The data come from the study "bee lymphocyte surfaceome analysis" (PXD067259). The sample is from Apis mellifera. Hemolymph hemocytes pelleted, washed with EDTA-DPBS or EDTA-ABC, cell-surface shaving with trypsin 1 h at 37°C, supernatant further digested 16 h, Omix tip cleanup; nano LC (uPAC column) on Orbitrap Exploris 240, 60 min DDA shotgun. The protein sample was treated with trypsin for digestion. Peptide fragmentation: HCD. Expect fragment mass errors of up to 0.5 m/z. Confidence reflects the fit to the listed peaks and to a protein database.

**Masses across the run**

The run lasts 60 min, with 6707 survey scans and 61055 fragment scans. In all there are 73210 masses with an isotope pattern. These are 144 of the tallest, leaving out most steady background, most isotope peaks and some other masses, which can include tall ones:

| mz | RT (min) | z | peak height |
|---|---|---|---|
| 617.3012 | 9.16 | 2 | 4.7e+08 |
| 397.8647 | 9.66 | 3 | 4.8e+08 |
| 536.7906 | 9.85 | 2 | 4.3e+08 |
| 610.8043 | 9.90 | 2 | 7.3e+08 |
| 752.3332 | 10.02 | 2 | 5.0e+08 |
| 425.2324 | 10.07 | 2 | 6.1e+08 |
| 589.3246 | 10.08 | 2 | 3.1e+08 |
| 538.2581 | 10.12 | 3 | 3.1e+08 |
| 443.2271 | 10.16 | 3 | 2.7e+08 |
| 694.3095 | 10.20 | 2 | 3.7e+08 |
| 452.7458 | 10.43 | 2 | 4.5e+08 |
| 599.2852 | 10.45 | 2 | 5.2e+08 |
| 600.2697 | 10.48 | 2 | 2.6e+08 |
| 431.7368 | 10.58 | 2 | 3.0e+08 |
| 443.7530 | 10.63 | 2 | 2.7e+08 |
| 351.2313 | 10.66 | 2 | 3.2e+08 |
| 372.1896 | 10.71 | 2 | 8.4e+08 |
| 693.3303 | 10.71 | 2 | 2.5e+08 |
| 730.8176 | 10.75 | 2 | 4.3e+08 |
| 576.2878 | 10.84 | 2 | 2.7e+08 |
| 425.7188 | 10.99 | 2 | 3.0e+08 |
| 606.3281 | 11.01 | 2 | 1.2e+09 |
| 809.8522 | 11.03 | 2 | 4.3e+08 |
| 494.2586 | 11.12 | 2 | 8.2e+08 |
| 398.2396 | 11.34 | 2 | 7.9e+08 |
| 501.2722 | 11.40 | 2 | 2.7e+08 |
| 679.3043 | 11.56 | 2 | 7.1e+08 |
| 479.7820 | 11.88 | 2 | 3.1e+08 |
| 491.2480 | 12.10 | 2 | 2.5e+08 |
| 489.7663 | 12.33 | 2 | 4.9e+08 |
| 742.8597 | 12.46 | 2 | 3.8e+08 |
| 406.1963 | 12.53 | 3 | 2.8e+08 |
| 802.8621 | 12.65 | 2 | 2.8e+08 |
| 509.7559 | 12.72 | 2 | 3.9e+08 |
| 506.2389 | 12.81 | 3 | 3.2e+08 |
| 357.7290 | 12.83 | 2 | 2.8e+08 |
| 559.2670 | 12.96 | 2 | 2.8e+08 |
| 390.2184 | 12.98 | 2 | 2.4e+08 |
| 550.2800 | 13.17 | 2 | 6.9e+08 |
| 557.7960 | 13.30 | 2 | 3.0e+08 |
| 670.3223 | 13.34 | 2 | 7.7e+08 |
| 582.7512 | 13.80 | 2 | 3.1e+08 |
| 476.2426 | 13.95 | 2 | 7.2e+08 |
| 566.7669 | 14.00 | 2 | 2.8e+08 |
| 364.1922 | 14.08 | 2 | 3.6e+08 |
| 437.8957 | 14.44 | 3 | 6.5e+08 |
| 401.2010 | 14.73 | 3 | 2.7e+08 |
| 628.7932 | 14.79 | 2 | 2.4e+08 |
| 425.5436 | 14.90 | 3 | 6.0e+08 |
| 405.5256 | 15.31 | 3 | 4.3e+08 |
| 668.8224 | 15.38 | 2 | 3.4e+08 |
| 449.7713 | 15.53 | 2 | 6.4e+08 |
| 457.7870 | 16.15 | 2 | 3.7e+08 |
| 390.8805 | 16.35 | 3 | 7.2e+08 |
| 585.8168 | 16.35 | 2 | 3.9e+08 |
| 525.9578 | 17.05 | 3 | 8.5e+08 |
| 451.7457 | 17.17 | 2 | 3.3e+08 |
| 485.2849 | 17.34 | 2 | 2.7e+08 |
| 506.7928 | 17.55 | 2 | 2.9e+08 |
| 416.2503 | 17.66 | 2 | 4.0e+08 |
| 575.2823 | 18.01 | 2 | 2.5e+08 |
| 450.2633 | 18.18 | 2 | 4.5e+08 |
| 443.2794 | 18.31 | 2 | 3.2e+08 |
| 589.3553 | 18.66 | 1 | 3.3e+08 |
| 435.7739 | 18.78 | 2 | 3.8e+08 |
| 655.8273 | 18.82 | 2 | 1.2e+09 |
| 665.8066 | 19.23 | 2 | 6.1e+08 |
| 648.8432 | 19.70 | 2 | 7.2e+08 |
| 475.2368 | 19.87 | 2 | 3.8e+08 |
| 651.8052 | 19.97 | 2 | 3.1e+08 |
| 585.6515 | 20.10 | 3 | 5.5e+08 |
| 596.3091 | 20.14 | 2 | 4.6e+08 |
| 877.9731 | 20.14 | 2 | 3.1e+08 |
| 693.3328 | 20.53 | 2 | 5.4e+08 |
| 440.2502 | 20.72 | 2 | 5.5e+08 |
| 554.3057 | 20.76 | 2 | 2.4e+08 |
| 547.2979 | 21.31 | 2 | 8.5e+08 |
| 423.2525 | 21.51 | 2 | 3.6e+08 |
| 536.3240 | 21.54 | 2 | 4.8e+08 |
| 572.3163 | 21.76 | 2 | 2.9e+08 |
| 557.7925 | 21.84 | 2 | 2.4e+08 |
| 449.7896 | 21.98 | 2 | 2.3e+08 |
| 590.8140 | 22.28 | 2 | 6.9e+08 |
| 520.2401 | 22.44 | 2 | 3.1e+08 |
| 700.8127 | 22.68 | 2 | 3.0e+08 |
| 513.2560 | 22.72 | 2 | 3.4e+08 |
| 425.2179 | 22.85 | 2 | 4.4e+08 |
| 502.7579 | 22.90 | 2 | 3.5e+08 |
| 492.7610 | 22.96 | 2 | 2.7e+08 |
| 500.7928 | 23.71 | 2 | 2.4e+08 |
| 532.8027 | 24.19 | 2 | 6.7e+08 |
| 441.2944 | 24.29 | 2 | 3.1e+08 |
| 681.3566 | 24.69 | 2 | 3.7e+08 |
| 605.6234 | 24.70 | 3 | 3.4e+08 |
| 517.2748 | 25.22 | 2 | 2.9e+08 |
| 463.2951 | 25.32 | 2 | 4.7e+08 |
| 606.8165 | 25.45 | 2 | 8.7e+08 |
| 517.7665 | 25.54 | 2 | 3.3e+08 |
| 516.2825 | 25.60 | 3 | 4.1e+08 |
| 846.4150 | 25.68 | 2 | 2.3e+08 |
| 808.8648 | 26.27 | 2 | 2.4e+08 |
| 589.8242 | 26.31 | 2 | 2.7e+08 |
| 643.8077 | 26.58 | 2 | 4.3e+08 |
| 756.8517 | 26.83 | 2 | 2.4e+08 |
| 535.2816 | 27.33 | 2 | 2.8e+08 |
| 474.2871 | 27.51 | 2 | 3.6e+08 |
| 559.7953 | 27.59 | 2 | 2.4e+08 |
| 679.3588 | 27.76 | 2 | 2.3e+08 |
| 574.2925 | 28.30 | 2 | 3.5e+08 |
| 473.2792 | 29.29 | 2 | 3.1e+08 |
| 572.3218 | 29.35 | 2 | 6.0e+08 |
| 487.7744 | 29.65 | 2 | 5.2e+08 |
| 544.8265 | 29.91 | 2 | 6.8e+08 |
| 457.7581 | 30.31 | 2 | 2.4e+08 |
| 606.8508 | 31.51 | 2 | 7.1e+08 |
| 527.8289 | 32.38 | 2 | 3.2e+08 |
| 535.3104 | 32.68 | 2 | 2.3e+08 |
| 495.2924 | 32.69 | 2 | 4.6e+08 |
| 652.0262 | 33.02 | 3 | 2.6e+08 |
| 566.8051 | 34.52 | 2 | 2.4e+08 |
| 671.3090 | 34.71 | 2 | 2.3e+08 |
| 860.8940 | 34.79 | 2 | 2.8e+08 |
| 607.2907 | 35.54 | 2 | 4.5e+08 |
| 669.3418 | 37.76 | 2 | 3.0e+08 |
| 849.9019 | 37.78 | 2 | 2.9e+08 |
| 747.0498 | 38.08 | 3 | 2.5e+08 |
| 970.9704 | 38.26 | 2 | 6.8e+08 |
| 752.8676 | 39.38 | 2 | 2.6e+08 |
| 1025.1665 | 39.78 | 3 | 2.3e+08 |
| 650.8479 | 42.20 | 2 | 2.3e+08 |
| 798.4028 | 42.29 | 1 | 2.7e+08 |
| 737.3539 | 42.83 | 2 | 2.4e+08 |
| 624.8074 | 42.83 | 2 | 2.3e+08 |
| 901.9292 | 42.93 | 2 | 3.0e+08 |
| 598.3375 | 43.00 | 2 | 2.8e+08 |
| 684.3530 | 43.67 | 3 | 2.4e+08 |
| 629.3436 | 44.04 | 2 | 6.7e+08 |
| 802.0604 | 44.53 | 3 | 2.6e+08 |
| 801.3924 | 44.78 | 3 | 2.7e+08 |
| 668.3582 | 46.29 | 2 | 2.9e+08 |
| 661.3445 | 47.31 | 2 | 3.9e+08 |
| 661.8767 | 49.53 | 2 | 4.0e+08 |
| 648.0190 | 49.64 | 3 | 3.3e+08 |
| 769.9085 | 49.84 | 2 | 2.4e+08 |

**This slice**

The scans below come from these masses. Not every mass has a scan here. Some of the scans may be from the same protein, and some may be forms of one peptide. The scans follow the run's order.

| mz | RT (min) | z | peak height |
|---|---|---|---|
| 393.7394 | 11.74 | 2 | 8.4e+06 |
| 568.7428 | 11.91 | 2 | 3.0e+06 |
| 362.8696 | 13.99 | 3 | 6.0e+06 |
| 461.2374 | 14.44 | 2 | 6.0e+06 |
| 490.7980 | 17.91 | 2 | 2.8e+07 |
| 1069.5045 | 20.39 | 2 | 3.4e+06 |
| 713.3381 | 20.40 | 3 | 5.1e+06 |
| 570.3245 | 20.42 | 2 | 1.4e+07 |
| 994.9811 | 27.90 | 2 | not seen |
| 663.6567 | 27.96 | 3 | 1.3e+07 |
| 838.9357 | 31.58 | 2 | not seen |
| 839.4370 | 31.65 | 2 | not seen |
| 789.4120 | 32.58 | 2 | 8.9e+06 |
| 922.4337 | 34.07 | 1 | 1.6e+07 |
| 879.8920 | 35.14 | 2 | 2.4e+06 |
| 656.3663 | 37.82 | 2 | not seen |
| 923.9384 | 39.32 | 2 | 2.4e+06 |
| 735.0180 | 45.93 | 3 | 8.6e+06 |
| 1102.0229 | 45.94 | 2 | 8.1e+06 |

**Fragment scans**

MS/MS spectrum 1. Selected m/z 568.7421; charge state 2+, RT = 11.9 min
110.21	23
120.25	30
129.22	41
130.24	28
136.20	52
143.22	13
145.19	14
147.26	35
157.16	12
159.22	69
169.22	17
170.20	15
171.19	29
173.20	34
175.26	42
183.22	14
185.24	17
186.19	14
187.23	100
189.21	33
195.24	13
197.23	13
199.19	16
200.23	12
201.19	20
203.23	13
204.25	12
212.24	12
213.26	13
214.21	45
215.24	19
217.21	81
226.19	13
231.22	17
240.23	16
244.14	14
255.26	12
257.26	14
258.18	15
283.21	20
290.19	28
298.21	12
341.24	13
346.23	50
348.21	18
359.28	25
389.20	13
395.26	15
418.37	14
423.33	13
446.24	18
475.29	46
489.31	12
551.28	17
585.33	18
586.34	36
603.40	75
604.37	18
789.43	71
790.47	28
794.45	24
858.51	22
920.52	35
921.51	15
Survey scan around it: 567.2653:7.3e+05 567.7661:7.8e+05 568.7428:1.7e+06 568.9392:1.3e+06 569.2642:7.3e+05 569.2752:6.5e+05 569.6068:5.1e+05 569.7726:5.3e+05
Sequence: TDMWQEGNR
Est. probability: 0.99
Next best: none found
From: Peroxisomal multifunctional enzyme type 2 (LOC409986, A0A7M7H4U4)
Labelled peaks:
110.21	23	n/a
120.25	30	n/a
129.22	41	n/a
130.24	28	n/a
136.20	52	n/a
143.22	13	n/a
145.19	14	n/a
147.26	35	n/a
157.16	12	y1-H2O
159.22	69	imm(W)
169.22	17	n/a
170.20	15	n/a
171.19	29	n/a
173.20	34	n/a
175.26	42	y1
183.22	14	n/a
185.24	17	n/a
186.19	14	n/a
187.23	100	n/a
189.21	33	a2
195.24	13	n/a
197.23	13	n/a
199.19	16	b2-H2O
200.23	12	n/a
201.19	20	n/a
203.23	13	n/a
204.25	12	n/a
212.24	12	n/a
213.26	13	n/a
214.21	45	n/a
215.24	19	n/a
217.21	81	b2
226.19	13	n/a
231.22	17	n/a
240.23	16	n/a
244.14	14	n/a
255.26	12	n/a
257.26	14	n/a
258.18	15	n/a
283.21	20	n/a
290.19	28	n/a
298.21	12	n/a
341.24	13	n/a
346.23	50	y3
348.21	18	b3
359.28	25	n/a
389.20	13	n/a
395.26	15	y6 2+
418.37	14	n/a
423.33	13	n/a
446.24	18	n/a
475.29	46	y4
489.31	12	n/a
551.28	17	n/a
585.33	18	y5-H2O
586.34	36	n/a
603.40	75	y5
604.37	18	y5 isotope
789.43	71	y6
790.47	28	y6 isotope
794.45	24	n/a
858.51	22	n/a
920.52	35	y7
921.51	15	y7 isotope

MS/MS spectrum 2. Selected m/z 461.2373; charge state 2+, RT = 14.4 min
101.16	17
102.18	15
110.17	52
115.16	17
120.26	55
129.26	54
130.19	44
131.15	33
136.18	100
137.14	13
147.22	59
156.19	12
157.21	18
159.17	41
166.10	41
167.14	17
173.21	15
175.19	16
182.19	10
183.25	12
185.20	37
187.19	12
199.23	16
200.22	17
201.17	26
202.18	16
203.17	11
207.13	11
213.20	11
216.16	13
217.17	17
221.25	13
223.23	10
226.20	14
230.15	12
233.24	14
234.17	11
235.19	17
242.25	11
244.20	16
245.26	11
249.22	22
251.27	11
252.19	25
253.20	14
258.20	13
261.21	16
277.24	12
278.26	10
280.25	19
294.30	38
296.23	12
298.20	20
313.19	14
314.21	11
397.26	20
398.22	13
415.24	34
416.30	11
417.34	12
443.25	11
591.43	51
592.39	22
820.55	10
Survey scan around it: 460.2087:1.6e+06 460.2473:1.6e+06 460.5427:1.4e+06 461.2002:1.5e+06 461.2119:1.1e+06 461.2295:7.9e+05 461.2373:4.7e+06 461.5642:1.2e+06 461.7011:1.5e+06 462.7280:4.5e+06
Sequence: TGGDPSLFK
Est. probability: 0.99
Next best: none found
From: Peroxisomal multifunctional enzyme type 2 (LOC409986, A0A7M7H4U4)
Labelled peaks:
101.16	17	n/a
102.18	15	n/a
110.17	52	n/a
115.16	17	n/a
120.26	55	imm(F)
129.26	54	y1-H2O
130.19	44	n/a
131.15	33	n/a
136.18	100	n/a
137.14	13	n/a
147.22	59	y1
156.19	12	n/a
157.21	18	n/a
159.17	41	b2
166.10	41	n/a
167.14	17	n/a
173.21	15	n/a
175.19	16	n/a
182.19	10	n/a
183.25	12	n/a
185.20	37	n/a
187.19	12	n/a
199.23	16	n/a
200.22	17	n/a
201.17	26	n/a
202.18	16	n/a
203.17	11	n/a
207.13	11	n/a
213.20	11	n/a
216.16	13	b3
217.17	17	n/a
221.25	13	n/a
223.23	10	n/a
226.20	14	n/a
230.15	12	n/a
233.24	14	n/a
234.17	11	n/a
235.19	17	n/a
242.25	11	n/a
244.20	16	n/a
245.26	11	n/a
249.22	22	n/a
251.27	11	n/a
252.19	25	n/a
253.20	14	n/a
258.20	13	n/a
261.21	16	n/a
277.24	12	y2-NH3
278.26	10	n/a
280.25	19	n/a
294.30	38	y2
296.23	12	n/a
298.20	20	n/a
313.19	14	b4-H2O
314.21	11	n/a
397.26	20	n/a
398.22	13	n/a
415.24	34	n/a
416.30	11	n/a
417.34	12	n/a
443.25	11	n/a
591.43	51	y5
592.39	22	y5 isotope
820.55	10	y8

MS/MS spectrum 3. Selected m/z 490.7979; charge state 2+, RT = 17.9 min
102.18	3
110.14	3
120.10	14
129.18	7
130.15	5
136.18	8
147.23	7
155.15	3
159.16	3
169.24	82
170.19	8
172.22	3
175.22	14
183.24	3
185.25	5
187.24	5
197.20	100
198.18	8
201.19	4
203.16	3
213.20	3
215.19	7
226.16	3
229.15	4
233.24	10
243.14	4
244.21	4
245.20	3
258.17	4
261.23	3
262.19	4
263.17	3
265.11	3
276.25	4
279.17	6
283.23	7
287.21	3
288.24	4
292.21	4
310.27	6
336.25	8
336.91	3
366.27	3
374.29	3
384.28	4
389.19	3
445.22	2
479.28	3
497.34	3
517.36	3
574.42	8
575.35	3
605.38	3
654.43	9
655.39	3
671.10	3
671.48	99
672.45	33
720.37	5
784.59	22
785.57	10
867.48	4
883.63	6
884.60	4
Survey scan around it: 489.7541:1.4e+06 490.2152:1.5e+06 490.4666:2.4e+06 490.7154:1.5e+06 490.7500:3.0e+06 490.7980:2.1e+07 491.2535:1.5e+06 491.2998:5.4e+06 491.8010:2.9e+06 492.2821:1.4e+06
Sequence: PVIPGQTLR
Est. probability: 0.99
Next best: none found
From: Peroxisomal multifunctional enzyme type 2 (LOC409986, A0A7M7H4U4)
Labelled peaks:
102.18	3	n/a
110.14	3	n/a
120.10	14	n/a
129.18	7	n/a
130.15	5	n/a
136.18	8	n/a
147.23	7	n/a
155.15	3	n/a
159.16	3	n/a
169.24	82	a2
170.19	8	n/a
172.22	3	n/a
175.22	14	y1
183.24	3	n/a
185.25	5	n/a
187.24	5	n/a
197.20	100	b2
198.18	8	n/a
201.19	4	n/a
203.16	3	n/a
213.20	3	n/a
215.19	7	n/a
226.16	3	n/a
229.15	4	n/a
233.24	10	n/a
243.14	4	n/a
244.21	4	n/a
245.20	3	n/a
258.17	4	n/a
261.23	3	n/a
262.19	4	n/a
263.17	3	n/a
265.11	3	n/a
276.25	4	n/a
279.17	6	n/a
283.23	7	n/a
287.21	3	n/a
288.24	4	y2
292.21	4	b3-H2O
310.27	6	b3
336.25	8	y6 2+
336.91	3	n/a
366.27	3	n/a
374.29	3	n/a
384.28	4	n/a
389.19	3	n/a
445.22	2	n/a
479.28	3	n/a
497.34	3	n/a
517.36	3	y4
574.42	8	y5
575.35	3	n/a
605.38	3	n/a
654.43	9	y6-NH3
655.39	3	y6-NH3 isotope
671.10	3	n/a
671.48	99	y6
672.45	33	y6 isotope
720.37	5	n/a
784.59	22	y7
785.57	10	y7 isotope
867.48	4	n/a
883.63	6	y8
884.60	4	y8 isotope

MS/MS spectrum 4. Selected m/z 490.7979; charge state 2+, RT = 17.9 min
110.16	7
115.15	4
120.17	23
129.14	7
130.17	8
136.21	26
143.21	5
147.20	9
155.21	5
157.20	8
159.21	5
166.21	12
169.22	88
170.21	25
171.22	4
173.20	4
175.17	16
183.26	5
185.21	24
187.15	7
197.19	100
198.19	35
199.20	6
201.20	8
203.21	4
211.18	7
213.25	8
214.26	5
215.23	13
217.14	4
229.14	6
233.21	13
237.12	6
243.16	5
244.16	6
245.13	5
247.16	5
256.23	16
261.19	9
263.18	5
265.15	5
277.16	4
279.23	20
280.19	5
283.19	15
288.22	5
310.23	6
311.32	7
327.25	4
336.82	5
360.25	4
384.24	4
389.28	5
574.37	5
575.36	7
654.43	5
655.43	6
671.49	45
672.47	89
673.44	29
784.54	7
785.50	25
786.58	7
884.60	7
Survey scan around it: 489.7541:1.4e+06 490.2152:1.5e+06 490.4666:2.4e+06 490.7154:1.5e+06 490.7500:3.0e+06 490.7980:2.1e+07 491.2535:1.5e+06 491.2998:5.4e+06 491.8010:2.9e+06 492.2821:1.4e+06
Same precursor as scan 3 and at about the same time. Recurring here: scan 3's b2, b3, y1, y2, y6 and y7.
Sequence: PVIPGQTLR
Est. probability: 0.99
Next best: none found
From: Peroxisomal multifunctional enzyme type 2 (LOC409986, A0A7M7H4U4)
Labelled peaks:
110.16	7	n/a
115.15	4	n/a
120.17	23	n/a
129.14	7	n/a
130.17	8	n/a
136.21	26	n/a
143.21	5	n/a
147.20	9	n/a
155.21	5	n/a
157.20	8	y1-H2O
159.21	5	n/a
166.21	12	n/a
169.22	88	a2
170.21	25	n/a
171.22	4	n/a
173.20	4	n/a
175.17	16	y1
183.26	5	n/a
185.21	24	n/a
187.15	7	n/a
197.19	100	b2
198.19	35	n/a
199.20	6	n/a
201.20	8	n/a
203.21	4	n/a
211.18	7	n/a
213.25	8	n/a
214.26	5	n/a
215.23	13	n/a
217.14	4	n/a
229.14	6	n/a
233.21	13	n/a
237.12	6	n/a
243.16	5	n/a
244.16	6	n/a
245.13	5	n/a
247.16	5	n/a
256.23	16	n/a
261.19	9	n/a
263.18	5	n/a
265.15	5	n/a
277.16	4	n/a
279.23	20	n/a
280.19	5	n/a
283.19	15	n/a
288.22	5	y2
310.23	6	b3
311.32	7	n/a
327.25	4	n/a
336.82	5	n/a
360.25	4	n/a
384.24	4	n/a
389.28	5	n/a
574.37	5	n/a
575.36	7	b6-NH3
654.43	5	y6-NH3
655.43	6	n/a
671.49	45	y6
672.47	89	n/a
673.44	29	n/a
784.54	7	y7
785.50	25	n/a
786.58	7	n/a
884.60	7	n/a

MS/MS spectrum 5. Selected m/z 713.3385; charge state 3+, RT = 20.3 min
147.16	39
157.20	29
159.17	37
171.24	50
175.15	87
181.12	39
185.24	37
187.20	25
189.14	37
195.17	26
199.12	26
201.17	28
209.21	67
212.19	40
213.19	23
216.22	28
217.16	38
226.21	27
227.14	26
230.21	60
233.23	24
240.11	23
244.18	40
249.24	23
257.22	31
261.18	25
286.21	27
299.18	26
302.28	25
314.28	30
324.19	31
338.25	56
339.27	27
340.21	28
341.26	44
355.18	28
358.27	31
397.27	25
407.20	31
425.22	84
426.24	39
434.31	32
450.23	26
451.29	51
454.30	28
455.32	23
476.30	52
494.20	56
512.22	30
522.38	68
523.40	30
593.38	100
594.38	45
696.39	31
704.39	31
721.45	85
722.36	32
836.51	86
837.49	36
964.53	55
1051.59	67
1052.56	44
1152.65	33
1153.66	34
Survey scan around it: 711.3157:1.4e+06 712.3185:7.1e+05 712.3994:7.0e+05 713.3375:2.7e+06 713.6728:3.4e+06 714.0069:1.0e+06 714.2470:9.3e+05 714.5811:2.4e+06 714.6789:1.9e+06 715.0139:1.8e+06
Sequence: EPDTSVTQQTSQDQAALYR
Est. probability: 0.99
Next best: none found
From: Peroxisomal multifunctional enzyme type 2 (LOC409986, A0A7M7H4U4)
Labelled peaks:
147.16	39	n/a
157.20	29	y1-H2O
159.17	37	n/a
171.24	50	n/a
175.15	87	y1
181.12	39	n/a
185.24	37	n/a
187.20	25	n/a
189.14	37	n/a
195.17	26	n/a
199.12	26	a2
201.17	28	n/a
209.21	67	n/a
212.19	40	n/a
213.19	23	n/a
216.22	28	n/a
217.16	38	n/a
226.21	27	y3 2+
227.14	26	n/a
230.21	60	n/a
233.23	24	n/a
240.11	23	n/a
244.18	40	n/a
249.24	23	n/a
257.22	31	n/a
261.18	25	n/a
286.21	27	n/a
299.18	26	n/a
302.28	25	n/a
314.28	30	a3
324.19	31	b3-H2O
338.25	56	y2
339.27	27	n/a
340.21	28	n/a
341.26	44	n/a
355.18	28	n/a
358.27	31	n/a
397.27	25	n/a
407.20	31	n/a
425.22	84	b4-H2O
426.24	39	n/a
434.31	32	n/a
450.23	26	n/a
451.29	51	y3
454.30	28	n/a
455.32	23	n/a
476.30	52	n/a
494.20	56	b9 2+
512.22	30	b5-H2O
522.38	68	y4
523.40	30	y4 isotope
593.38	100	y5
594.38	45	y5 isotope
696.39	31	n/a
704.39	31	n/a
721.45	85	y6
722.36	32	y6 isotope
836.51	86	y7
837.49	36	y7 isotope
964.53	55	y8
1051.59	67	y9
1052.56	44	y9 isotope
1152.65	33	y10
1153.66	34	n/a

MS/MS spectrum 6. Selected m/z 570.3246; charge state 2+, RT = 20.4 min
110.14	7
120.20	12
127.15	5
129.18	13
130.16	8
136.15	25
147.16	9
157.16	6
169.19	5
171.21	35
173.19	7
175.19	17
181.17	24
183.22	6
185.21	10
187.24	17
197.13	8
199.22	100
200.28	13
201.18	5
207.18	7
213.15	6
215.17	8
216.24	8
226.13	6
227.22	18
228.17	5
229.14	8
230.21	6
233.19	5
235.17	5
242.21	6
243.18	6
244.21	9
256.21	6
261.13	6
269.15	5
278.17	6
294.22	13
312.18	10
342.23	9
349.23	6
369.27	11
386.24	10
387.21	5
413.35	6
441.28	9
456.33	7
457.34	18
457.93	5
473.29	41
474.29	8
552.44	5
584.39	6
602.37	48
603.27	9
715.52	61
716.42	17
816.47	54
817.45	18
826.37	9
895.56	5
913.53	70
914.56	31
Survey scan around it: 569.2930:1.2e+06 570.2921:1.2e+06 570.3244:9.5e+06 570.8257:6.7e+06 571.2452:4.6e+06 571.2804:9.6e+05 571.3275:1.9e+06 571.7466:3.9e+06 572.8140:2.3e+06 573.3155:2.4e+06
Sequence: IIPTIESPNR
Est. probability: 0.99
Next best: none found
From: Peroxisomal multifunctional enzyme type 2 (LOC409986, A0A7M7H4U4)
Labelled peaks:
110.14	7	n/a
120.20	12	n/a
127.15	5	n/a
129.18	13	n/a
130.16	8	n/a
136.15	25	n/a
147.16	9	n/a
157.16	6	y1-H2O
169.19	5	n/a
171.21	35	n/a
173.19	7	n/a
175.19	17	y1
181.17	24	n/a
183.22	6	n/a
185.21	10	n/a
187.24	17	n/a
197.13	8	n/a
199.22	100	a2
200.28	13	n/a
201.18	5	n/a
207.18	7	n/a
213.15	6	n/a
215.17	8	n/a
216.24	8	n/a
226.13	6	n/a
227.22	18	b2
228.17	5	n/a
229.14	8	n/a
230.21	6	n/a
233.19	5	n/a
235.17	5	n/a
242.21	6	n/a
243.18	6	n/a
244.21	9	n/a
256.21	6	n/a
261.13	6	n/a
269.15	5	n/a
278.17	6	n/a
294.22	13	n/a
312.18	10	n/a
342.23	9	n/a
349.23	6	n/a
369.27	11	y3-NH3
386.24	10	y3
387.21	5	n/a
413.35	6	n/a
441.28	9	n/a
456.33	7	y4-NH3
457.34	18	y8 2+
457.93	5	n/a
473.29	41	y4
474.29	8	y4 isotope
552.44	5	n/a
584.39	6	y5-H2O
602.37	48	y5
603.27	9	y5 isotope
715.52	61	y6
716.42	17	y6 isotope
816.47	54	y7
817.45	18	y7 isotope
826.37	9	n/a
895.56	5	y8-H2O
913.53	70	y8
914.56	31	y8 isotope

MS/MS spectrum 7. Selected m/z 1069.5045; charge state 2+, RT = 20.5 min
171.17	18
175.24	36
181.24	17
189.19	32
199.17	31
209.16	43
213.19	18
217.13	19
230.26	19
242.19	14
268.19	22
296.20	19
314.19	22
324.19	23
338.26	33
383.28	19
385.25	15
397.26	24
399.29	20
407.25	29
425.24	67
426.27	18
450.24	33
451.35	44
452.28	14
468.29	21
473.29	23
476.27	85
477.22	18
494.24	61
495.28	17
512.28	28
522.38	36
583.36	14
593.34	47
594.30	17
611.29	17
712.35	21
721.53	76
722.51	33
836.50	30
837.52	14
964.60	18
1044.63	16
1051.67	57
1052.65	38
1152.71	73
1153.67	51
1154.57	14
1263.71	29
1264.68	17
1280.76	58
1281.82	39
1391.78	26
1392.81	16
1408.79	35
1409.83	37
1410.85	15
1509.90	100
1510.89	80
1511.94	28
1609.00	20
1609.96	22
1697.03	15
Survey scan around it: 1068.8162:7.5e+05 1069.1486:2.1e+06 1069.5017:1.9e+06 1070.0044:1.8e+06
The same neutral mass as scan 5, at another charge and at about the same time. The peaks in common include that scan's y3, y4, y5, y6, y7, y8, y9 and y10.
Sequence: EPDTSVTQQTSQDQAALYR
Est. probability: 0.99
Next best: none found
From: Peroxisomal multifunctional enzyme type 2 (LOC409986, A0A7M7H4U4)
Labelled peaks:
171.17	18	n/a
175.24	36	y1
181.24	17	n/a
189.19	32	n/a
199.17	31	a2
209.16	43	b2-H2O
213.19	18	n/a
217.13	19	n/a
230.26	19	n/a
242.19	14	n/a
268.19	22	n/a
296.20	19	n/a
314.19	22	a3
324.19	23	b3-H2O
338.26	33	y2
383.28	19	n/a
385.25	15	n/a
397.26	24	n/a
399.29	20	n/a
407.25	29	n/a
425.24	67	b4-H2O
426.27	18	b4-H2O isotope
450.24	33	n/a
451.35	44	y3
452.28	14	y3 isotope
468.29	21	n/a
473.29	23	n/a
476.27	85	n/a
477.22	18	n/a
494.24	61	n/a
495.28	17	n/a
512.28	28	b5-H2O
522.38	36	y4
583.36	14	n/a
593.34	47	y5
594.30	17	y5 isotope
611.29	17	b6-H2O
712.35	21	b7-H2O
721.53	76	y6
722.51	33	y6 isotope
836.50	30	y7
837.52	14	y7 isotope
964.60	18	y8
1044.63	16	n/a
1051.67	57	y9
1052.65	38	y9 isotope
1152.71	73	y10
1153.67	51	y10 isotope
1154.57	14	n/a
1263.71	29	y11-NH3
1264.68	17	y11-NH3 isotope
1280.76	58	y11
1281.82	39	y11 isotope
1391.78	26	y12-NH3
1392.81	16	y12-NH3 isotope
1408.79	35	y12
1409.83	37	y12 isotope
1410.85	15	n/a
1509.90	100	y13
1510.89	80	y13 isotope
1511.94	28	n/a
1609.00	20	y14
1609.96	22	y14 isotope
1697.03	15	n/a

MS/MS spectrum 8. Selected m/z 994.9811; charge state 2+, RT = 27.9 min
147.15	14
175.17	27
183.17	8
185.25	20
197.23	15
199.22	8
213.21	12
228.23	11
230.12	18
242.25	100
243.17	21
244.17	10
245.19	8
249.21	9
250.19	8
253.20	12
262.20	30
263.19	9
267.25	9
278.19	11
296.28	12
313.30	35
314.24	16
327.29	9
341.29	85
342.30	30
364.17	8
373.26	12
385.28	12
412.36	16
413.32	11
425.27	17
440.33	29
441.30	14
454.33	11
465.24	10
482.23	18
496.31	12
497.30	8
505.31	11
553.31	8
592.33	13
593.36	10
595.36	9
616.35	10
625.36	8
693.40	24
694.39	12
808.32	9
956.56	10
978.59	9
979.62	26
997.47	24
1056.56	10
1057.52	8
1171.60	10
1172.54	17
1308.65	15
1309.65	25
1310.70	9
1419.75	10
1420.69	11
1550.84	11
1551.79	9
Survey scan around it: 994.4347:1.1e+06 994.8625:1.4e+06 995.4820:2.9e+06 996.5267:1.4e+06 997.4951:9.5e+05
Sequence: GALVVIQHDTFDTSNEDK
Est. probability: 0.99
Next best: none found
From: Peroxisomal multifunctional enzyme type 2 (LOC409986, A0A7M7H4U4)
Labelled peaks:
147.15	14	y1
175.17	27	n/a
183.17	8	n/a
185.25	20	n/a
197.23	15	n/a
199.22	8	n/a
213.21	12	n/a
228.23	11	n/a
230.12	18	n/a
242.25	100	b3
243.17	21	n/a
244.17	10	n/a
245.19	8	n/a
249.21	9	n/a
250.19	8	n/a
253.20	12	n/a
262.20	30	y2
263.19	9	n/a
267.25	9	n/a
278.19	11	n/a
296.28	12	n/a
313.30	35	a4
314.24	16	n/a
327.29	9	n/a
341.29	85	b4
342.30	30	n/a
364.17	8	n/a
373.26	12	y3-H2O
385.28	12	n/a
412.36	16	a5
413.32	11	n/a
425.27	17	n/a
440.33	29	b5
441.30	14	n/a
454.33	11	n/a
465.24	10	n/a
482.23	18	n/a
496.31	12	n/a
497.30	8	n/a
505.31	11	y4
553.31	8	b6
592.33	13	y5
593.36	10	n/a
595.36	9	n/a
616.35	10	n/a
625.36	8	n/a
693.40	24	y6
694.39	12	y6 isotope
808.32	9	y7
956.56	10	n/a
978.59	9	n/a
979.62	26	n/a
997.47	24	n/a
1056.56	10	y9
1057.52	8	y9 isotope
1171.60	10	y10
1172.54	17	n/a
1308.65	15	y11
1309.65	25	n/a
1310.70	9	n/a
1419.75	10	n/a
1420.69	11	n/a
1550.84	11	n/a
1551.79	9	n/a

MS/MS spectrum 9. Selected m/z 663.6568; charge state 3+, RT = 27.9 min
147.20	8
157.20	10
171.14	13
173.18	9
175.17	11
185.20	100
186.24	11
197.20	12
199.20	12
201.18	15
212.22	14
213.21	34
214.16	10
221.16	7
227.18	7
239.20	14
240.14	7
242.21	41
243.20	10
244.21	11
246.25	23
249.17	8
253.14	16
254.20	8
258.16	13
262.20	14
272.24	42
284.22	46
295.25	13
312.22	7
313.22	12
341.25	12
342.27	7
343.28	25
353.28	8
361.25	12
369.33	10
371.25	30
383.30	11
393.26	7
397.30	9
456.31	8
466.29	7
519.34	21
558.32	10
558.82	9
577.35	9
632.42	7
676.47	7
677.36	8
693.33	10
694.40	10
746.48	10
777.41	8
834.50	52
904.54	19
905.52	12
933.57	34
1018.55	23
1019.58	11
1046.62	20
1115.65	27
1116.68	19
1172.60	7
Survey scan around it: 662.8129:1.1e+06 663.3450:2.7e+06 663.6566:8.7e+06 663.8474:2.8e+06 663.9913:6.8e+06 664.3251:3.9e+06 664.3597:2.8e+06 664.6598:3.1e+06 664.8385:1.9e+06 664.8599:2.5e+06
Same neutral mass as scan 8, in a different charge state and at about the same time. Shared peaks include that scan's b3, b4, y1, y2 and y6.
Sequence: GALVVIQHDTFDTSNEDK
Est. probability: 0.90
Next best: none found
From: Peroxisomal multifunctional enzyme type 2 (LOC409986, A0A7M7H4U4)
Labelled peaks:
147.20	8	y1
157.20	10	n/a
171.14	13	n/a
173.18	9	n/a
175.17	11	n/a
185.20	100	n/a
186.24	11	n/a
197.20	12	n/a
199.20	12	n/a
201.18	15	n/a
212.22	14	n/a
213.21	34	n/a
214.16	10	n/a
221.16	7	n/a
227.18	7	n/a
239.20	14	n/a
240.14	7	n/a
242.21	41	b3
243.20	10	n/a
244.21	11	y2-H2O
246.25	23	n/a
249.17	8	n/a
253.14	16	y4 2+
254.20	8	n/a
258.16	13	n/a
262.20	14	y2
272.24	42	n/a
284.22	46	n/a
295.25	13	n/a
312.22	7	n/a
313.22	12	a4
341.25	12	b4
342.27	7	n/a
343.28	25	n/a
353.28	8	n/a
361.25	12	n/a
369.33	10	n/a
371.25	30	n/a
383.30	11	n/a
393.26	7	n/a
397.30	9	n/a
456.31	8	n/a
466.29	7	n/a
519.34	21	n/a
558.32	10	n/a
558.82	9	n/a
577.35	9	n/a
632.42	7	n/a
676.47	7	y6-NH3
677.36	8	n/a
693.33	10	y6
694.40	10	n/a
746.48	10	n/a
777.41	8	n/a
834.50	52	n/a
904.54	19	n/a
905.52	12	n/a
933.57	34	b9
1018.55	23	n/a
1019.58	11	n/a
1046.62	20	n/a
1115.65	27	n/a
1116.68	19	n/a
1172.60	7	n/a

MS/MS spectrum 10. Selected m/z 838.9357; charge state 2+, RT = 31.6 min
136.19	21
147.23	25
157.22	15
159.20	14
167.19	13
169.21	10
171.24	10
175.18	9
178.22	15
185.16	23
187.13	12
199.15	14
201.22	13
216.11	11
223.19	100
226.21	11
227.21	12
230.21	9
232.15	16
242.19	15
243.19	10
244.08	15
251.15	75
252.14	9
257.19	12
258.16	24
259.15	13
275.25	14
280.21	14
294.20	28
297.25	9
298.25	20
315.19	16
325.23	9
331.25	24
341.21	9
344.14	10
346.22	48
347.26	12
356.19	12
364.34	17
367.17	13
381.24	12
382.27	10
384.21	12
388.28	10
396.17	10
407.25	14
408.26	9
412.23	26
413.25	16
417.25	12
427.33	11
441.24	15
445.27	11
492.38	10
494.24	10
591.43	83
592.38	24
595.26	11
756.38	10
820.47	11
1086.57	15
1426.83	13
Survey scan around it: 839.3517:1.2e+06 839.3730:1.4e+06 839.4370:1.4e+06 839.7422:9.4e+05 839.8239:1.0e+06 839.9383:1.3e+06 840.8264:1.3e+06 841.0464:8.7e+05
Relative to scan 2, the neutral mass is about 755.40 Da heavier. The peaks in common include that scan's y1, y2, y5 and y8.
Sequence: HILQTYTGGDPSLFK
Est. probability: 0.99
Next best: none found
From: Peroxisomal multifunctional enzyme type 2 (LOC409986, A0A7M7H4U4)
Labelled peaks:
136.19	21	imm(Y)
147.23	25	y1
157.22	15	n/a
159.20	14	n/a
167.19	13	n/a
169.21	10	n/a
171.24	10	n/a
175.18	9	n/a
178.22	15	n/a
185.16	23	n/a
187.13	12	n/a
199.15	14	n/a
201.22	13	n/a
216.11	11	n/a
223.19	100	a2
226.21	11	n/a
227.21	12	n/a
230.21	9	n/a
232.15	16	n/a
242.19	15	n/a
243.19	10	n/a
244.08	15	n/a
251.15	75	b2
252.14	9	n/a
257.19	12	n/a
258.16	24	n/a
259.15	13	n/a
275.25	14	n/a
280.21	14	n/a
294.20	28	y2
297.25	9	n/a
298.25	20	n/a
315.19	16	n/a
325.23	9	n/a
331.25	24	n/a
341.21	9	n/a
344.14	10	n/a
346.22	48	b3-H2O
347.26	12	n/a
356.19	12	n/a
364.34	17	b3
367.17	13	n/a
381.24	12	n/a
382.27	10	n/a
384.21	12	n/a
388.28	10	n/a
396.17	10	n/a
407.25	14	y3
408.26	9	n/a
412.23	26	n/a
413.25	16	n/a
417.25	12	n/a
427.33	11	n/a
441.24	15	n/a
445.27	11	n/a
492.38	10	b4
494.24	10	y4
591.43	83	y5
592.38	24	y5 isotope
595.26	11	n/a
756.38	10	b6
820.47	11	y8
1086.57	15	b10
1426.83	13	y13

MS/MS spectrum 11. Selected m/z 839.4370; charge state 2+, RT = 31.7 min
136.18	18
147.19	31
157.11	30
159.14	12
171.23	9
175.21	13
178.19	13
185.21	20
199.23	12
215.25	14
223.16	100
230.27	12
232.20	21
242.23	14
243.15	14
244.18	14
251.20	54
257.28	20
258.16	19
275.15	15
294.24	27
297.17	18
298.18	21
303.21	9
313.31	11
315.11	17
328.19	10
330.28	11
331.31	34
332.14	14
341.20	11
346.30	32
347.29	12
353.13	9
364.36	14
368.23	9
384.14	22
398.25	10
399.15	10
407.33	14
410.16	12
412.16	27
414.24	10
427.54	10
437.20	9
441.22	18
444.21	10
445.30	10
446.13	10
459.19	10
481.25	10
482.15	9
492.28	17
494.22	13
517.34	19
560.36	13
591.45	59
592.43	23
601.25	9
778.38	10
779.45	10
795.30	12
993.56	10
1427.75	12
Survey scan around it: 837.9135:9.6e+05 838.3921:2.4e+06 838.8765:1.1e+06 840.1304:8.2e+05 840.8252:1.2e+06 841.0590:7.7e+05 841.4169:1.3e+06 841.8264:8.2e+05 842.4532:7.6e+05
Sequence: HILQTYTGGDPSLFK with an M+1 precursor
Est. probability: 0.99
Next best: none found
From: Peroxisomal multifunctional enzyme type 2 (LOC409986, A0A7M7H4U4)
Labelled peaks:
136.18	18	imm(Y)
147.19	31	y1
157.11	30	n/a
159.14	12	n/a
171.23	9	n/a
175.21	13	n/a
178.19	13	n/a
185.21	20	n/a
199.23	12	n/a
215.25	14	n/a
223.16	100	a2
230.27	12	n/a
232.20	21	n/a
242.23	14	n/a
243.15	14	n/a
244.18	14	n/a
251.20	54	b2
257.28	20	n/a
258.16	19	n/a
275.15	15	n/a
294.24	27	y2
297.17	18	n/a
298.18	21	n/a
303.21	9	n/a
313.31	11	n/a
315.11	17	n/a
328.19	10	n/a
330.28	11	n/a
331.31	34	n/a
332.14	14	n/a
341.20	11	n/a
346.30	32	b3-H2O
347.29	12	n/a
353.13	9	n/a
364.36	14	b3
368.23	9	n/a
384.14	22	n/a
398.25	10	n/a
399.15	10	n/a
407.33	14	y3
410.16	12	n/a
412.16	27	n/a
414.24	10	n/a
427.54	10	n/a
437.20	9	n/a
441.22	18	n/a
444.21	10	n/a
445.30	10	n/a
446.13	10	n/a
459.19	10	n/a
481.25	10	n/a
482.15	9	n/a
492.28	17	b4
494.22	13	y4
517.34	19	n/a
560.36	13	n/a
591.45	59	y5
592.43	23	y5 isotope
601.25	9	n/a
778.38	10	n/a
779.45	10	n/a
795.30	12	n/a
993.56	10	n/a
1427.75	12	n/a

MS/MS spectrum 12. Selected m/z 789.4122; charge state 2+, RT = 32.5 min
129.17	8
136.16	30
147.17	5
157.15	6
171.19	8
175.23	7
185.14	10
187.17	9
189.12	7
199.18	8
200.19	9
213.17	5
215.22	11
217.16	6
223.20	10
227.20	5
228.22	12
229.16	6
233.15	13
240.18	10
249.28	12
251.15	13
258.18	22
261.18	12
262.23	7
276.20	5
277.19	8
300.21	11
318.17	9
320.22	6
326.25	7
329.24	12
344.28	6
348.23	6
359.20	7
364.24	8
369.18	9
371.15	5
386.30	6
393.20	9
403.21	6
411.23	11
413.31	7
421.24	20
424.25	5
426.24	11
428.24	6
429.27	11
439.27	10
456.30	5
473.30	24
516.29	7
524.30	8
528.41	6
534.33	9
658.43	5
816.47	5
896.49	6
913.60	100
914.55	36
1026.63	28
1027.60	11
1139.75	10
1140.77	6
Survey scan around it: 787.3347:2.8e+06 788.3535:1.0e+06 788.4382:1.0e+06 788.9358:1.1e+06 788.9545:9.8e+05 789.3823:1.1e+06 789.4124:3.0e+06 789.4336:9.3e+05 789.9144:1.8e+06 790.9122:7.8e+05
Relative to scan 6, this peptide measures about 438.18 Da heavier. The peaks in common include that scan's y1, y3, y4, y7 and y8.
Sequence: TSSYIIPTIESPNR
Est. probability: 0.99
Next best: none found
From: Peroxisomal multifunctional enzyme type 2 (LOC409986, A0A7M7H4U4)
Labelled peaks:
129.17	8	n/a
136.16	30	imm(Y)
147.17	5	n/a
157.15	6	y1-H2O
171.19	8	b2-H2O
175.23	7	y1
185.14	10	n/a
187.17	9	n/a
189.12	7	b2
199.18	8	n/a
200.19	9	n/a
213.17	5	n/a
215.22	11	n/a
217.16	6	n/a
223.20	10	n/a
227.20	5	n/a
228.22	12	n/a
229.16	6	n/a
233.15	13	n/a
240.18	10	n/a
249.28	12	n/a
251.15	13	n/a
258.18	22	b3-H2O
261.18	12	n/a
262.23	7	n/a
276.20	5	b3
277.19	8	n/a
300.21	11	n/a
318.17	9	n/a
320.22	6	n/a
326.25	7	n/a
329.24	12	n/a
344.28	6	n/a
348.23	6	n/a
359.20	7	n/a
364.24	8	n/a
369.18	9	y3-NH3
371.15	5	n/a
386.30	6	y3
393.20	9	n/a
403.21	6	n/a
411.23	11	a4
413.31	7	n/a
421.24	20	b4-H2O
424.25	5	n/a
426.24	11	n/a
428.24	6	n/a
429.27	11	n/a
439.27	10	b4
456.30	5	y4-NH3
473.30	24	y4
516.29	7	n/a
524.30	8	a5
528.41	6	n/a
534.33	9	b5-H2O
658.43	5	n/a
816.47	5	y7
896.49	6	y8-NH3
913.60	100	y8
914.55	36	y8 isotope
1026.63	28	y9
1027.60	11	y9 isotope
1139.75	10	y10
1140.77	6	y10 isotope

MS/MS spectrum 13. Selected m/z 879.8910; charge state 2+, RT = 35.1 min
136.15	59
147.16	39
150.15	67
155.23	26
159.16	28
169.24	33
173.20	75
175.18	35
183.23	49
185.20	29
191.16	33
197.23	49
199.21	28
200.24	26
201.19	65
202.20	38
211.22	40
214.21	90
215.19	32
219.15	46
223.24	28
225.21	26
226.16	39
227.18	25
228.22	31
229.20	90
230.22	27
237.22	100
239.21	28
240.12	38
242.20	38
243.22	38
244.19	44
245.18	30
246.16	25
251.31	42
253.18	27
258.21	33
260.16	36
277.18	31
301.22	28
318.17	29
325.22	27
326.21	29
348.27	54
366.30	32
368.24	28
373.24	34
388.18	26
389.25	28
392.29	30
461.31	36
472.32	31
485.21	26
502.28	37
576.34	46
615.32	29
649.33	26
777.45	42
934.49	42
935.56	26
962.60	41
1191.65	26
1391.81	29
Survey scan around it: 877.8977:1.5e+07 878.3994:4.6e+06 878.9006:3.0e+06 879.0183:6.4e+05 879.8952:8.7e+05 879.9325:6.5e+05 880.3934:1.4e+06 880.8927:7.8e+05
Sequence: LSGDQNPLHIDSNMSM
Est. probability: 0.99
Next best: none found
From: Peroxisomal multifunctional enzyme type 2 (LOC409986, A0A7M7H4U4)
Labelled peaks:
136.15	59	n/a
147.16	39	n/a
150.15	67	y1
155.23	26	n/a
159.16	28	n/a
169.24	33	n/a
173.20	75	a2
175.18	35	n/a
183.23	49	b2-H2O
185.20	29	n/a
191.16	33	n/a
197.23	49	n/a
199.21	28	n/a
200.24	26	n/a
201.19	65	b2
202.20	38	n/a
211.22	40	n/a
214.21	90	n/a
215.19	32	n/a
219.15	46	n/a
223.24	28	n/a
225.21	26	n/a
226.16	39	n/a
227.18	25	n/a
228.22	31	n/a
229.20	90	n/a
230.22	27	n/a
237.22	100	y2
239.21	28	n/a
240.12	38	n/a
242.20	38	n/a
243.22	38	n/a
244.19	44	n/a
245.18	30	n/a
246.16	25	n/a
251.31	42	n/a
253.18	27	n/a
258.21	33	b3
260.16	36	n/a
277.18	31	n/a
301.22	28	n/a
318.17	29	n/a
325.22	27	n/a
326.21	29	n/a
348.27	54	n/a
366.30	32	n/a
368.24	28	y3
373.24	34	b4
388.18	26	n/a
389.25	28	n/a
392.29	30	n/a
461.31	36	n/a
472.32	31	n/a
485.21	26	n/a
502.28	37	n/a
576.34	46	n/a
615.32	29	b6
649.33	26	n/a
777.45	42	n/a
934.49	42	y8
935.56	26	y8 isotope
962.60	41	b9
1191.65	26	n/a
1391.81	29	b13

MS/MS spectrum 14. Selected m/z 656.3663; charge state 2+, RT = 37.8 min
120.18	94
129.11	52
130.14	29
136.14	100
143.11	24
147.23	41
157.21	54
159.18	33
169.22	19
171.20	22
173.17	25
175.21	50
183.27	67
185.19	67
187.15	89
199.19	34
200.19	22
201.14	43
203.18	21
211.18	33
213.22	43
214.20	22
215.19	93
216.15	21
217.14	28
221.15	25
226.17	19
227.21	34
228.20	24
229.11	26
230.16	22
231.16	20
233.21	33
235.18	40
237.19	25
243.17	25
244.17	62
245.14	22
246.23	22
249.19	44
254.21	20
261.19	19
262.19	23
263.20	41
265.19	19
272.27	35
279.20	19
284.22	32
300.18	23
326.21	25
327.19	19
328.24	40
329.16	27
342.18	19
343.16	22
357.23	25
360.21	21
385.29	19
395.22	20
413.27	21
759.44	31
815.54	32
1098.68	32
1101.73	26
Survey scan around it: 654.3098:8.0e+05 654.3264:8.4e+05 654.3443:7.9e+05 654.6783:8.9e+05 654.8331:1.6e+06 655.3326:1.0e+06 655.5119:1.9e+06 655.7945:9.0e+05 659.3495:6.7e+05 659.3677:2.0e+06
Sequence: unknown

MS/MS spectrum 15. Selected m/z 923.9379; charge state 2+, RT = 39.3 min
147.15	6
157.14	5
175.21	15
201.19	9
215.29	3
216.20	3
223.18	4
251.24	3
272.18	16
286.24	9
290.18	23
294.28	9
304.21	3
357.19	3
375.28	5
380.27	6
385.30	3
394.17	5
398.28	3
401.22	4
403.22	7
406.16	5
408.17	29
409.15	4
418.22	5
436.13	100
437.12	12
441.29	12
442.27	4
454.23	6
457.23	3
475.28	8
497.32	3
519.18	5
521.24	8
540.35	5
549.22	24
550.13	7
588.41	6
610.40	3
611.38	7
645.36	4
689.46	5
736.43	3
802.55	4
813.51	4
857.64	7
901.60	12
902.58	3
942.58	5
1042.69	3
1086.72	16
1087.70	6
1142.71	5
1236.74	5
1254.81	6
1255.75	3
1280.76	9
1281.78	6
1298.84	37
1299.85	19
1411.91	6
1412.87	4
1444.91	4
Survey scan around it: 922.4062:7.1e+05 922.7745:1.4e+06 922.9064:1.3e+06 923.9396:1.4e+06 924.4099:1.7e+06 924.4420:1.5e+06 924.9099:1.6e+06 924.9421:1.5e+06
Sequence: SSDISNTSLESDAVFFK
Est. probability: 0.99
Next best: none found
From: Peroxisomal multifunctional enzyme type 2 (LOC409986, A0A7M7H4U4)
Labelled peaks:
147.15	6	n/a
157.14	5	b2-H2O
175.21	15	b2
201.19	9	n/a
215.29	3	n/a
216.20	3	n/a
223.18	4	n/a
251.24	3	n/a
272.18	16	b3-H2O
286.24	9	n/a
290.18	23	b3
294.28	9	y2
304.21	3	n/a
357.19	3	n/a
375.28	5	a4
380.27	6	n/a
385.30	3	b4-H2O
394.17	5	n/a
398.28	3	n/a
401.22	4	n/a
403.22	7	b4
406.16	5	n/a
408.17	29	n/a
409.15	4	n/a
418.22	5	n/a
436.13	100	n/a
437.12	12	n/a
441.29	12	y3
442.27	4	y3 isotope
454.23	6	n/a
457.23	3	n/a
475.28	8	n/a
497.32	3	n/a
519.18	5	n/a
521.24	8	n/a
540.35	5	y4
549.22	24	n/a
550.13	7	n/a
588.41	6	n/a
610.40	3	n/a
611.38	7	y5
645.36	4	n/a
689.46	5	n/a
736.43	3	n/a
802.55	4	n/a
813.51	4	y7
857.64	7	n/a
901.60	12	n/a
902.58	3	n/a
942.58	5	y8
1042.69	3	n/a
1086.72	16	n/a
1087.70	6	n/a
1142.71	5	y10
1236.74	5	n/a
1254.81	6	n/a
1255.75	3	n/a
1280.76	9	n/a
1281.78	6	n/a
1298.84	37	n/a
1299.85	19	n/a
1411.91	6	n/a
1412.87	4	n/a
1444.91	4	n/a

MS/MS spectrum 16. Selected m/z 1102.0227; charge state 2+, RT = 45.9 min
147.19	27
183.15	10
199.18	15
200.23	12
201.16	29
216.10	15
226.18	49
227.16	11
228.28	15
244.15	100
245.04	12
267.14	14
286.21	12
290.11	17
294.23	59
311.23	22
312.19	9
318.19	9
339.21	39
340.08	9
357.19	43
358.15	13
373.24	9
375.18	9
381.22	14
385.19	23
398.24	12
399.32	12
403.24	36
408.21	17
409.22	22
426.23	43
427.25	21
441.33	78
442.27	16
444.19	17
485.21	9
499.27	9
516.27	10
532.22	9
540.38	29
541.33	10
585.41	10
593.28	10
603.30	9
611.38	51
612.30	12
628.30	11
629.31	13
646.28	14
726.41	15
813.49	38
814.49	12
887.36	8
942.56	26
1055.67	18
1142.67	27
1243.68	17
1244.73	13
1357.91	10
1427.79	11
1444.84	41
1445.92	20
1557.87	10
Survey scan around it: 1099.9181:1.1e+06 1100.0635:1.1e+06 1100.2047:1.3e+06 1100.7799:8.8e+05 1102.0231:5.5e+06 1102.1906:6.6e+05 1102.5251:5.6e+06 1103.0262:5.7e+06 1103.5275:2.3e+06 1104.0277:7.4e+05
Compared with scan 15, the neutral mass is about 356.17 Da heavier. The peaks in common include that scan's y2, y3, y4, y5, y7, y8 and y10. Moved by the same mass: scan 15's b3 to 646.28 (b6 here).
Sequence: ENLSSDISNTSLESDAVFFK
Est. probability: 0.99
Next best: none found
From: Peroxisomal multifunctional enzyme type 2 (LOC409986, A0A7M7H4U4)
Labelled peaks:
147.19	27	y1
183.15	10	n/a
199.18	15	n/a
200.23	12	n/a
201.16	29	n/a
216.10	15	a2
226.18	49	b2-H2O
227.16	11	n/a
228.28	15	n/a
244.15	100	b2
245.04	12	n/a
267.14	14	n/a
286.21	12	n/a
290.11	17	n/a
294.23	59	y2
311.23	22	n/a
312.19	9	n/a
318.19	9	n/a
339.21	39	b3-H2O
340.08	9	n/a
357.19	43	b3
358.15	13	b3 isotope
373.24	9	n/a
375.18	9	n/a
381.22	14	n/a
385.19	23	n/a
398.24	12	n/a
399.32	12	n/a
403.24	36	n/a
408.21	17	n/a
409.22	22	n/a
426.23	43	b4-H2O
427.25	21	n/a
441.33	78	y3
442.27	16	y3 isotope
444.19	17	b4
485.21	9	n/a
499.27	9	n/a
516.27	10	n/a
532.22	9	n/a
540.38	29	y4
541.33	10	y4 isotope
585.41	10	n/a
593.28	10	n/a
603.30	9	n/a
611.38	51	y5
612.30	12	y5 isotope
628.30	11	b6-H2O
629.31	13	b6-NH3
646.28	14	b6
726.41	15	y6
813.49	38	y7
814.49	12	y7 isotope
887.36	8	n/a
942.56	26	y8
1055.67	18	y9
1142.67	27	y10
1243.68	17	y11 or b12-H2O
1244.73	13	n/a
1357.91	10	n/a
1427.79	11	n/a
1444.84	41	y13
1445.92	20	y13 isotope
1557.87	10	y14

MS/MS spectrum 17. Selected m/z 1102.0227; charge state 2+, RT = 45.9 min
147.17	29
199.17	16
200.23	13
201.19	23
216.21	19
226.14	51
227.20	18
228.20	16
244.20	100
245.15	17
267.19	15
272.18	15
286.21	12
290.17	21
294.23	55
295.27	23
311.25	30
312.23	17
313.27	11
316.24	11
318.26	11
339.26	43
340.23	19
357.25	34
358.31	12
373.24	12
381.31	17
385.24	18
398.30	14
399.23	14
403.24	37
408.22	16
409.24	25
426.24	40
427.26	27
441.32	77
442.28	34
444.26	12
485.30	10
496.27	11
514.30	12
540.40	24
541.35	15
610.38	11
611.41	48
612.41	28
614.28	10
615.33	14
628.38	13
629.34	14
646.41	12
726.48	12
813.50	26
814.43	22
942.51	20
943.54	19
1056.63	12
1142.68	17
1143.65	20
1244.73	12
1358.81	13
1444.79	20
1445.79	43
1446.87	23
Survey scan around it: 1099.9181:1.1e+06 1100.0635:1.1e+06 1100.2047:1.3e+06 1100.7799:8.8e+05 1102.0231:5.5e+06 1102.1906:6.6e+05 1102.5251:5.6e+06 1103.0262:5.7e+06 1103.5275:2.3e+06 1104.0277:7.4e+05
The same precursor as scan 16 and at about the same time. The peaks in common include scan 16's y2, y3, y4, y5, y6, y7, y10 and y13.
Sequence: ENLSSDISNTSLESDAVFFK
Est. probability: 0.99
Next best: none found
From: Peroxisomal multifunctional enzyme type 2 (LOC409986, A0A7M7H4U4)
Labelled peaks:
147.17	29	y1
199.17	16	n/a
200.23	13	n/a
201.19	23	n/a
216.21	19	a2
226.14	51	b2-H2O
227.20	18	n/a
228.20	16	n/a
244.20	100	b2
245.15	17	n/a
267.19	15	n/a
272.18	15	n/a
286.21	12	n/a
290.17	21	n/a
294.23	55	y2
295.27	23	n/a
311.25	30	n/a
312.23	17	n/a
313.27	11	n/a
316.24	11	n/a
318.26	11	n/a
339.26	43	b3-H2O
340.23	19	n/a
357.25	34	b3
358.31	12	n/a
373.24	12	n/a
381.31	17	n/a
385.24	18	n/a
398.30	14	n/a
399.23	14	n/a
403.24	37	n/a
408.22	16	n/a
409.24	25	n/a
426.24	40	b4-H2O
427.26	27	n/a
441.32	77	y3
442.28	34	n/a
444.26	12	b4
485.30	10	n/a
496.27	11	n/a
514.30	12	b5-NH3
540.40	24	y4
541.35	15	n/a
610.38	11	n/a
611.41	48	y5
612.41	28	n/a
614.28	10	n/a
615.33	14	n/a
628.38	13	b6-H2O
629.34	14	b6-NH3
646.41	12	b6
726.48	12	y6
813.50	26	y7
814.43	22	n/a
942.51	20	y8 or b9-H2O
943.54	19	n/a
1056.63	12	n/a
1142.68	17	y10
1143.65	20	n/a
1244.73	12	n/a
1358.81	13	n/a
1444.79	20	y13
1445.79	43	n/a
1446.87	23	n/a

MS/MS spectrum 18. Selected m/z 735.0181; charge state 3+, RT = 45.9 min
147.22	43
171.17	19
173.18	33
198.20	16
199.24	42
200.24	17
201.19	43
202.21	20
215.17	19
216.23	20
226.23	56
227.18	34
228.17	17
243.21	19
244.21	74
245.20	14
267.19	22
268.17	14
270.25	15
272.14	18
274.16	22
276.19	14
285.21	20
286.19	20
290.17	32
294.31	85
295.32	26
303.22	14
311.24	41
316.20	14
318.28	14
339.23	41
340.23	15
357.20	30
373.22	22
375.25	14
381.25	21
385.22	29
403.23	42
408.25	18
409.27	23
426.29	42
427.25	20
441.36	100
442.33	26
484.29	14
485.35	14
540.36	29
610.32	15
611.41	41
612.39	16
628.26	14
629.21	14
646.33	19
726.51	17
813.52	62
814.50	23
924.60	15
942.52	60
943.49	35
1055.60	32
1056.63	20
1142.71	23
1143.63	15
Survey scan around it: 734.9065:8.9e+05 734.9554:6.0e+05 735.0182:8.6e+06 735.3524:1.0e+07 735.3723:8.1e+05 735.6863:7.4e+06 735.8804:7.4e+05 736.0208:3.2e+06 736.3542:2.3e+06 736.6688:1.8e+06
The same neutral mass as scan 16, at another charge and at about the same time. Shared peaks include scan 16's y3, y4, y5, y6, y7, y8, y9 and y10.
Sequence: ENLSSDISNTSLESDAVFFK
Est. probability: 0.99
Next best: none found
From: Peroxisomal multifunctional enzyme type 2 (LOC409986, A0A7M7H4U4)
Labelled peaks:
147.22	43	y1
171.17	19	n/a
173.18	33	n/a
198.20	16	n/a
199.24	42	n/a
200.24	17	n/a
201.19	43	n/a
202.21	20	n/a
215.17	19	n/a
216.23	20	a2
226.23	56	n/a
227.18	34	n/a
228.17	17	n/a
243.21	19	n/a
244.21	74	b2
245.20	14	n/a
267.19	22	n/a
268.17	14	n/a
270.25	15	n/a
272.14	18	n/a
274.16	22	n/a
276.19	14	n/a
285.21	20	n/a
286.19	20	n/a
290.17	32	n/a
294.31	85	y2
295.32	26	n/a
303.22	14	n/a
311.24	41	n/a
316.20	14	n/a
318.28	14	n/a
339.23	41	b3-H2O
340.23	15	n/a
357.20	30	b3
373.22	22	n/a
375.25	14	n/a
381.25	21	n/a
385.22	29	n/a
403.23	42	n/a
408.25	18	n/a
409.27	23	n/a
426.29	42	b4-H2O
427.25	20	n/a
441.36	100	y3
442.33	26	y3 isotope
484.29	14	n/a
485.35	14	n/a
540.36	29	y4
610.32	15	n/a
611.41	41	y5
612.39	16	y5 isotope
628.26	14	b6-H2O
629.21	14	n/a
646.33	19	b6
726.51	17	y6
813.52	62	y7
814.50	23	y7 isotope
924.60	15	n/a
942.52	60	y8
943.49	35	y8 isotope
1055.60	32	y9
1056.63	20	y9 isotope
1142.71	23	y10
1143.63	15	y10 isotope

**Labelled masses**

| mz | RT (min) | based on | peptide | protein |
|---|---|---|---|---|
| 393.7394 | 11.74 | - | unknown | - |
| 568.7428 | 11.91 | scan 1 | TDMWQEGNR | Peroxisomal multifunctional enzyme type 2 (A0A7M7H4U4) |
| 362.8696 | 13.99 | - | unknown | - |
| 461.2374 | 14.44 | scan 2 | TGGDPSLFK | Peroxisomal multifunctional enzyme type 2 (A0A7M7H4U4) |
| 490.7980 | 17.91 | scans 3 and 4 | PVIPGQTLR | Peroxisomal multifunctional enzyme type 2 (A0A7M7H4U4) |
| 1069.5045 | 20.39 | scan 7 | EPDTSVTQQTSQDQAALYR | Peroxisomal multifunctional enzyme type 2 (A0A7M7H4U4) |
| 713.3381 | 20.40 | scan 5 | EPDTSVTQQTSQDQAALYR | Peroxisomal multifunctional enzyme type 2 (A0A7M7H4U4) |
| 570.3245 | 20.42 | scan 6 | IIPTIESPNR | Peroxisomal multifunctional enzyme type 2 (A0A7M7H4U4) |
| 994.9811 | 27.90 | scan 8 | GALVVIQHDTFDTSNEDK | Peroxisomal multifunctional enzyme type 2 (A0A7M7H4U4) |
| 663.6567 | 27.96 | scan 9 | GALVVIQHDTFDTSNEDK | Peroxisomal multifunctional enzyme type 2 (A0A7M7H4U4) |
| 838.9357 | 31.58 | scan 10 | HILQTYTGGDPSLFK | Peroxisomal multifunctional enzyme type 2 (A0A7M7H4U4) |
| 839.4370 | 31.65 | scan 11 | HILQTYTGGDPSLFK with an M+1 precursor | Peroxisomal multifunctional enzyme type 2 (A0A7M7H4U4) |
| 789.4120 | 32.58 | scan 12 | TSSYIIPTIESPNR | Peroxisomal multifunctional enzyme type 2 (A0A7M7H4U4) |
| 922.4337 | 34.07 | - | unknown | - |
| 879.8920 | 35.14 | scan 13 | LSGDQNPLHIDSNMSM | Peroxisomal multifunctional enzyme type 2 (A0A7M7H4U4) |
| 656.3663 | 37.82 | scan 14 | unknown | - |
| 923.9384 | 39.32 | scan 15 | SSDISNTSLESDAVFFK | Peroxisomal multifunctional enzyme type 2 (A0A7M7H4U4) |
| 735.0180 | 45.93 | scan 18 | ENLSSDISNTSLESDAVFFK | Peroxisomal multifunctional enzyme type 2 (A0A7M7H4U4) |
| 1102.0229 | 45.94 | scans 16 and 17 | ENLSSDISNTSLESDAVFFK | Peroxisomal multifunctional enzyme type 2 (A0A7M7H4U4) |

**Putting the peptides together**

- Scans 1, 2, 3, 4, 5, 6, 7, 8, 9, 10, 11, 12, 13, 15, 16, 17 and 18: 11 peptides of Peroxisomal multifunctional enzyme type 2 (LOC409986, A0A7M7H4U4). These scans cover residues 425-442, 463-511, 532-546, 555-572 and 604-623 of its 727 residues.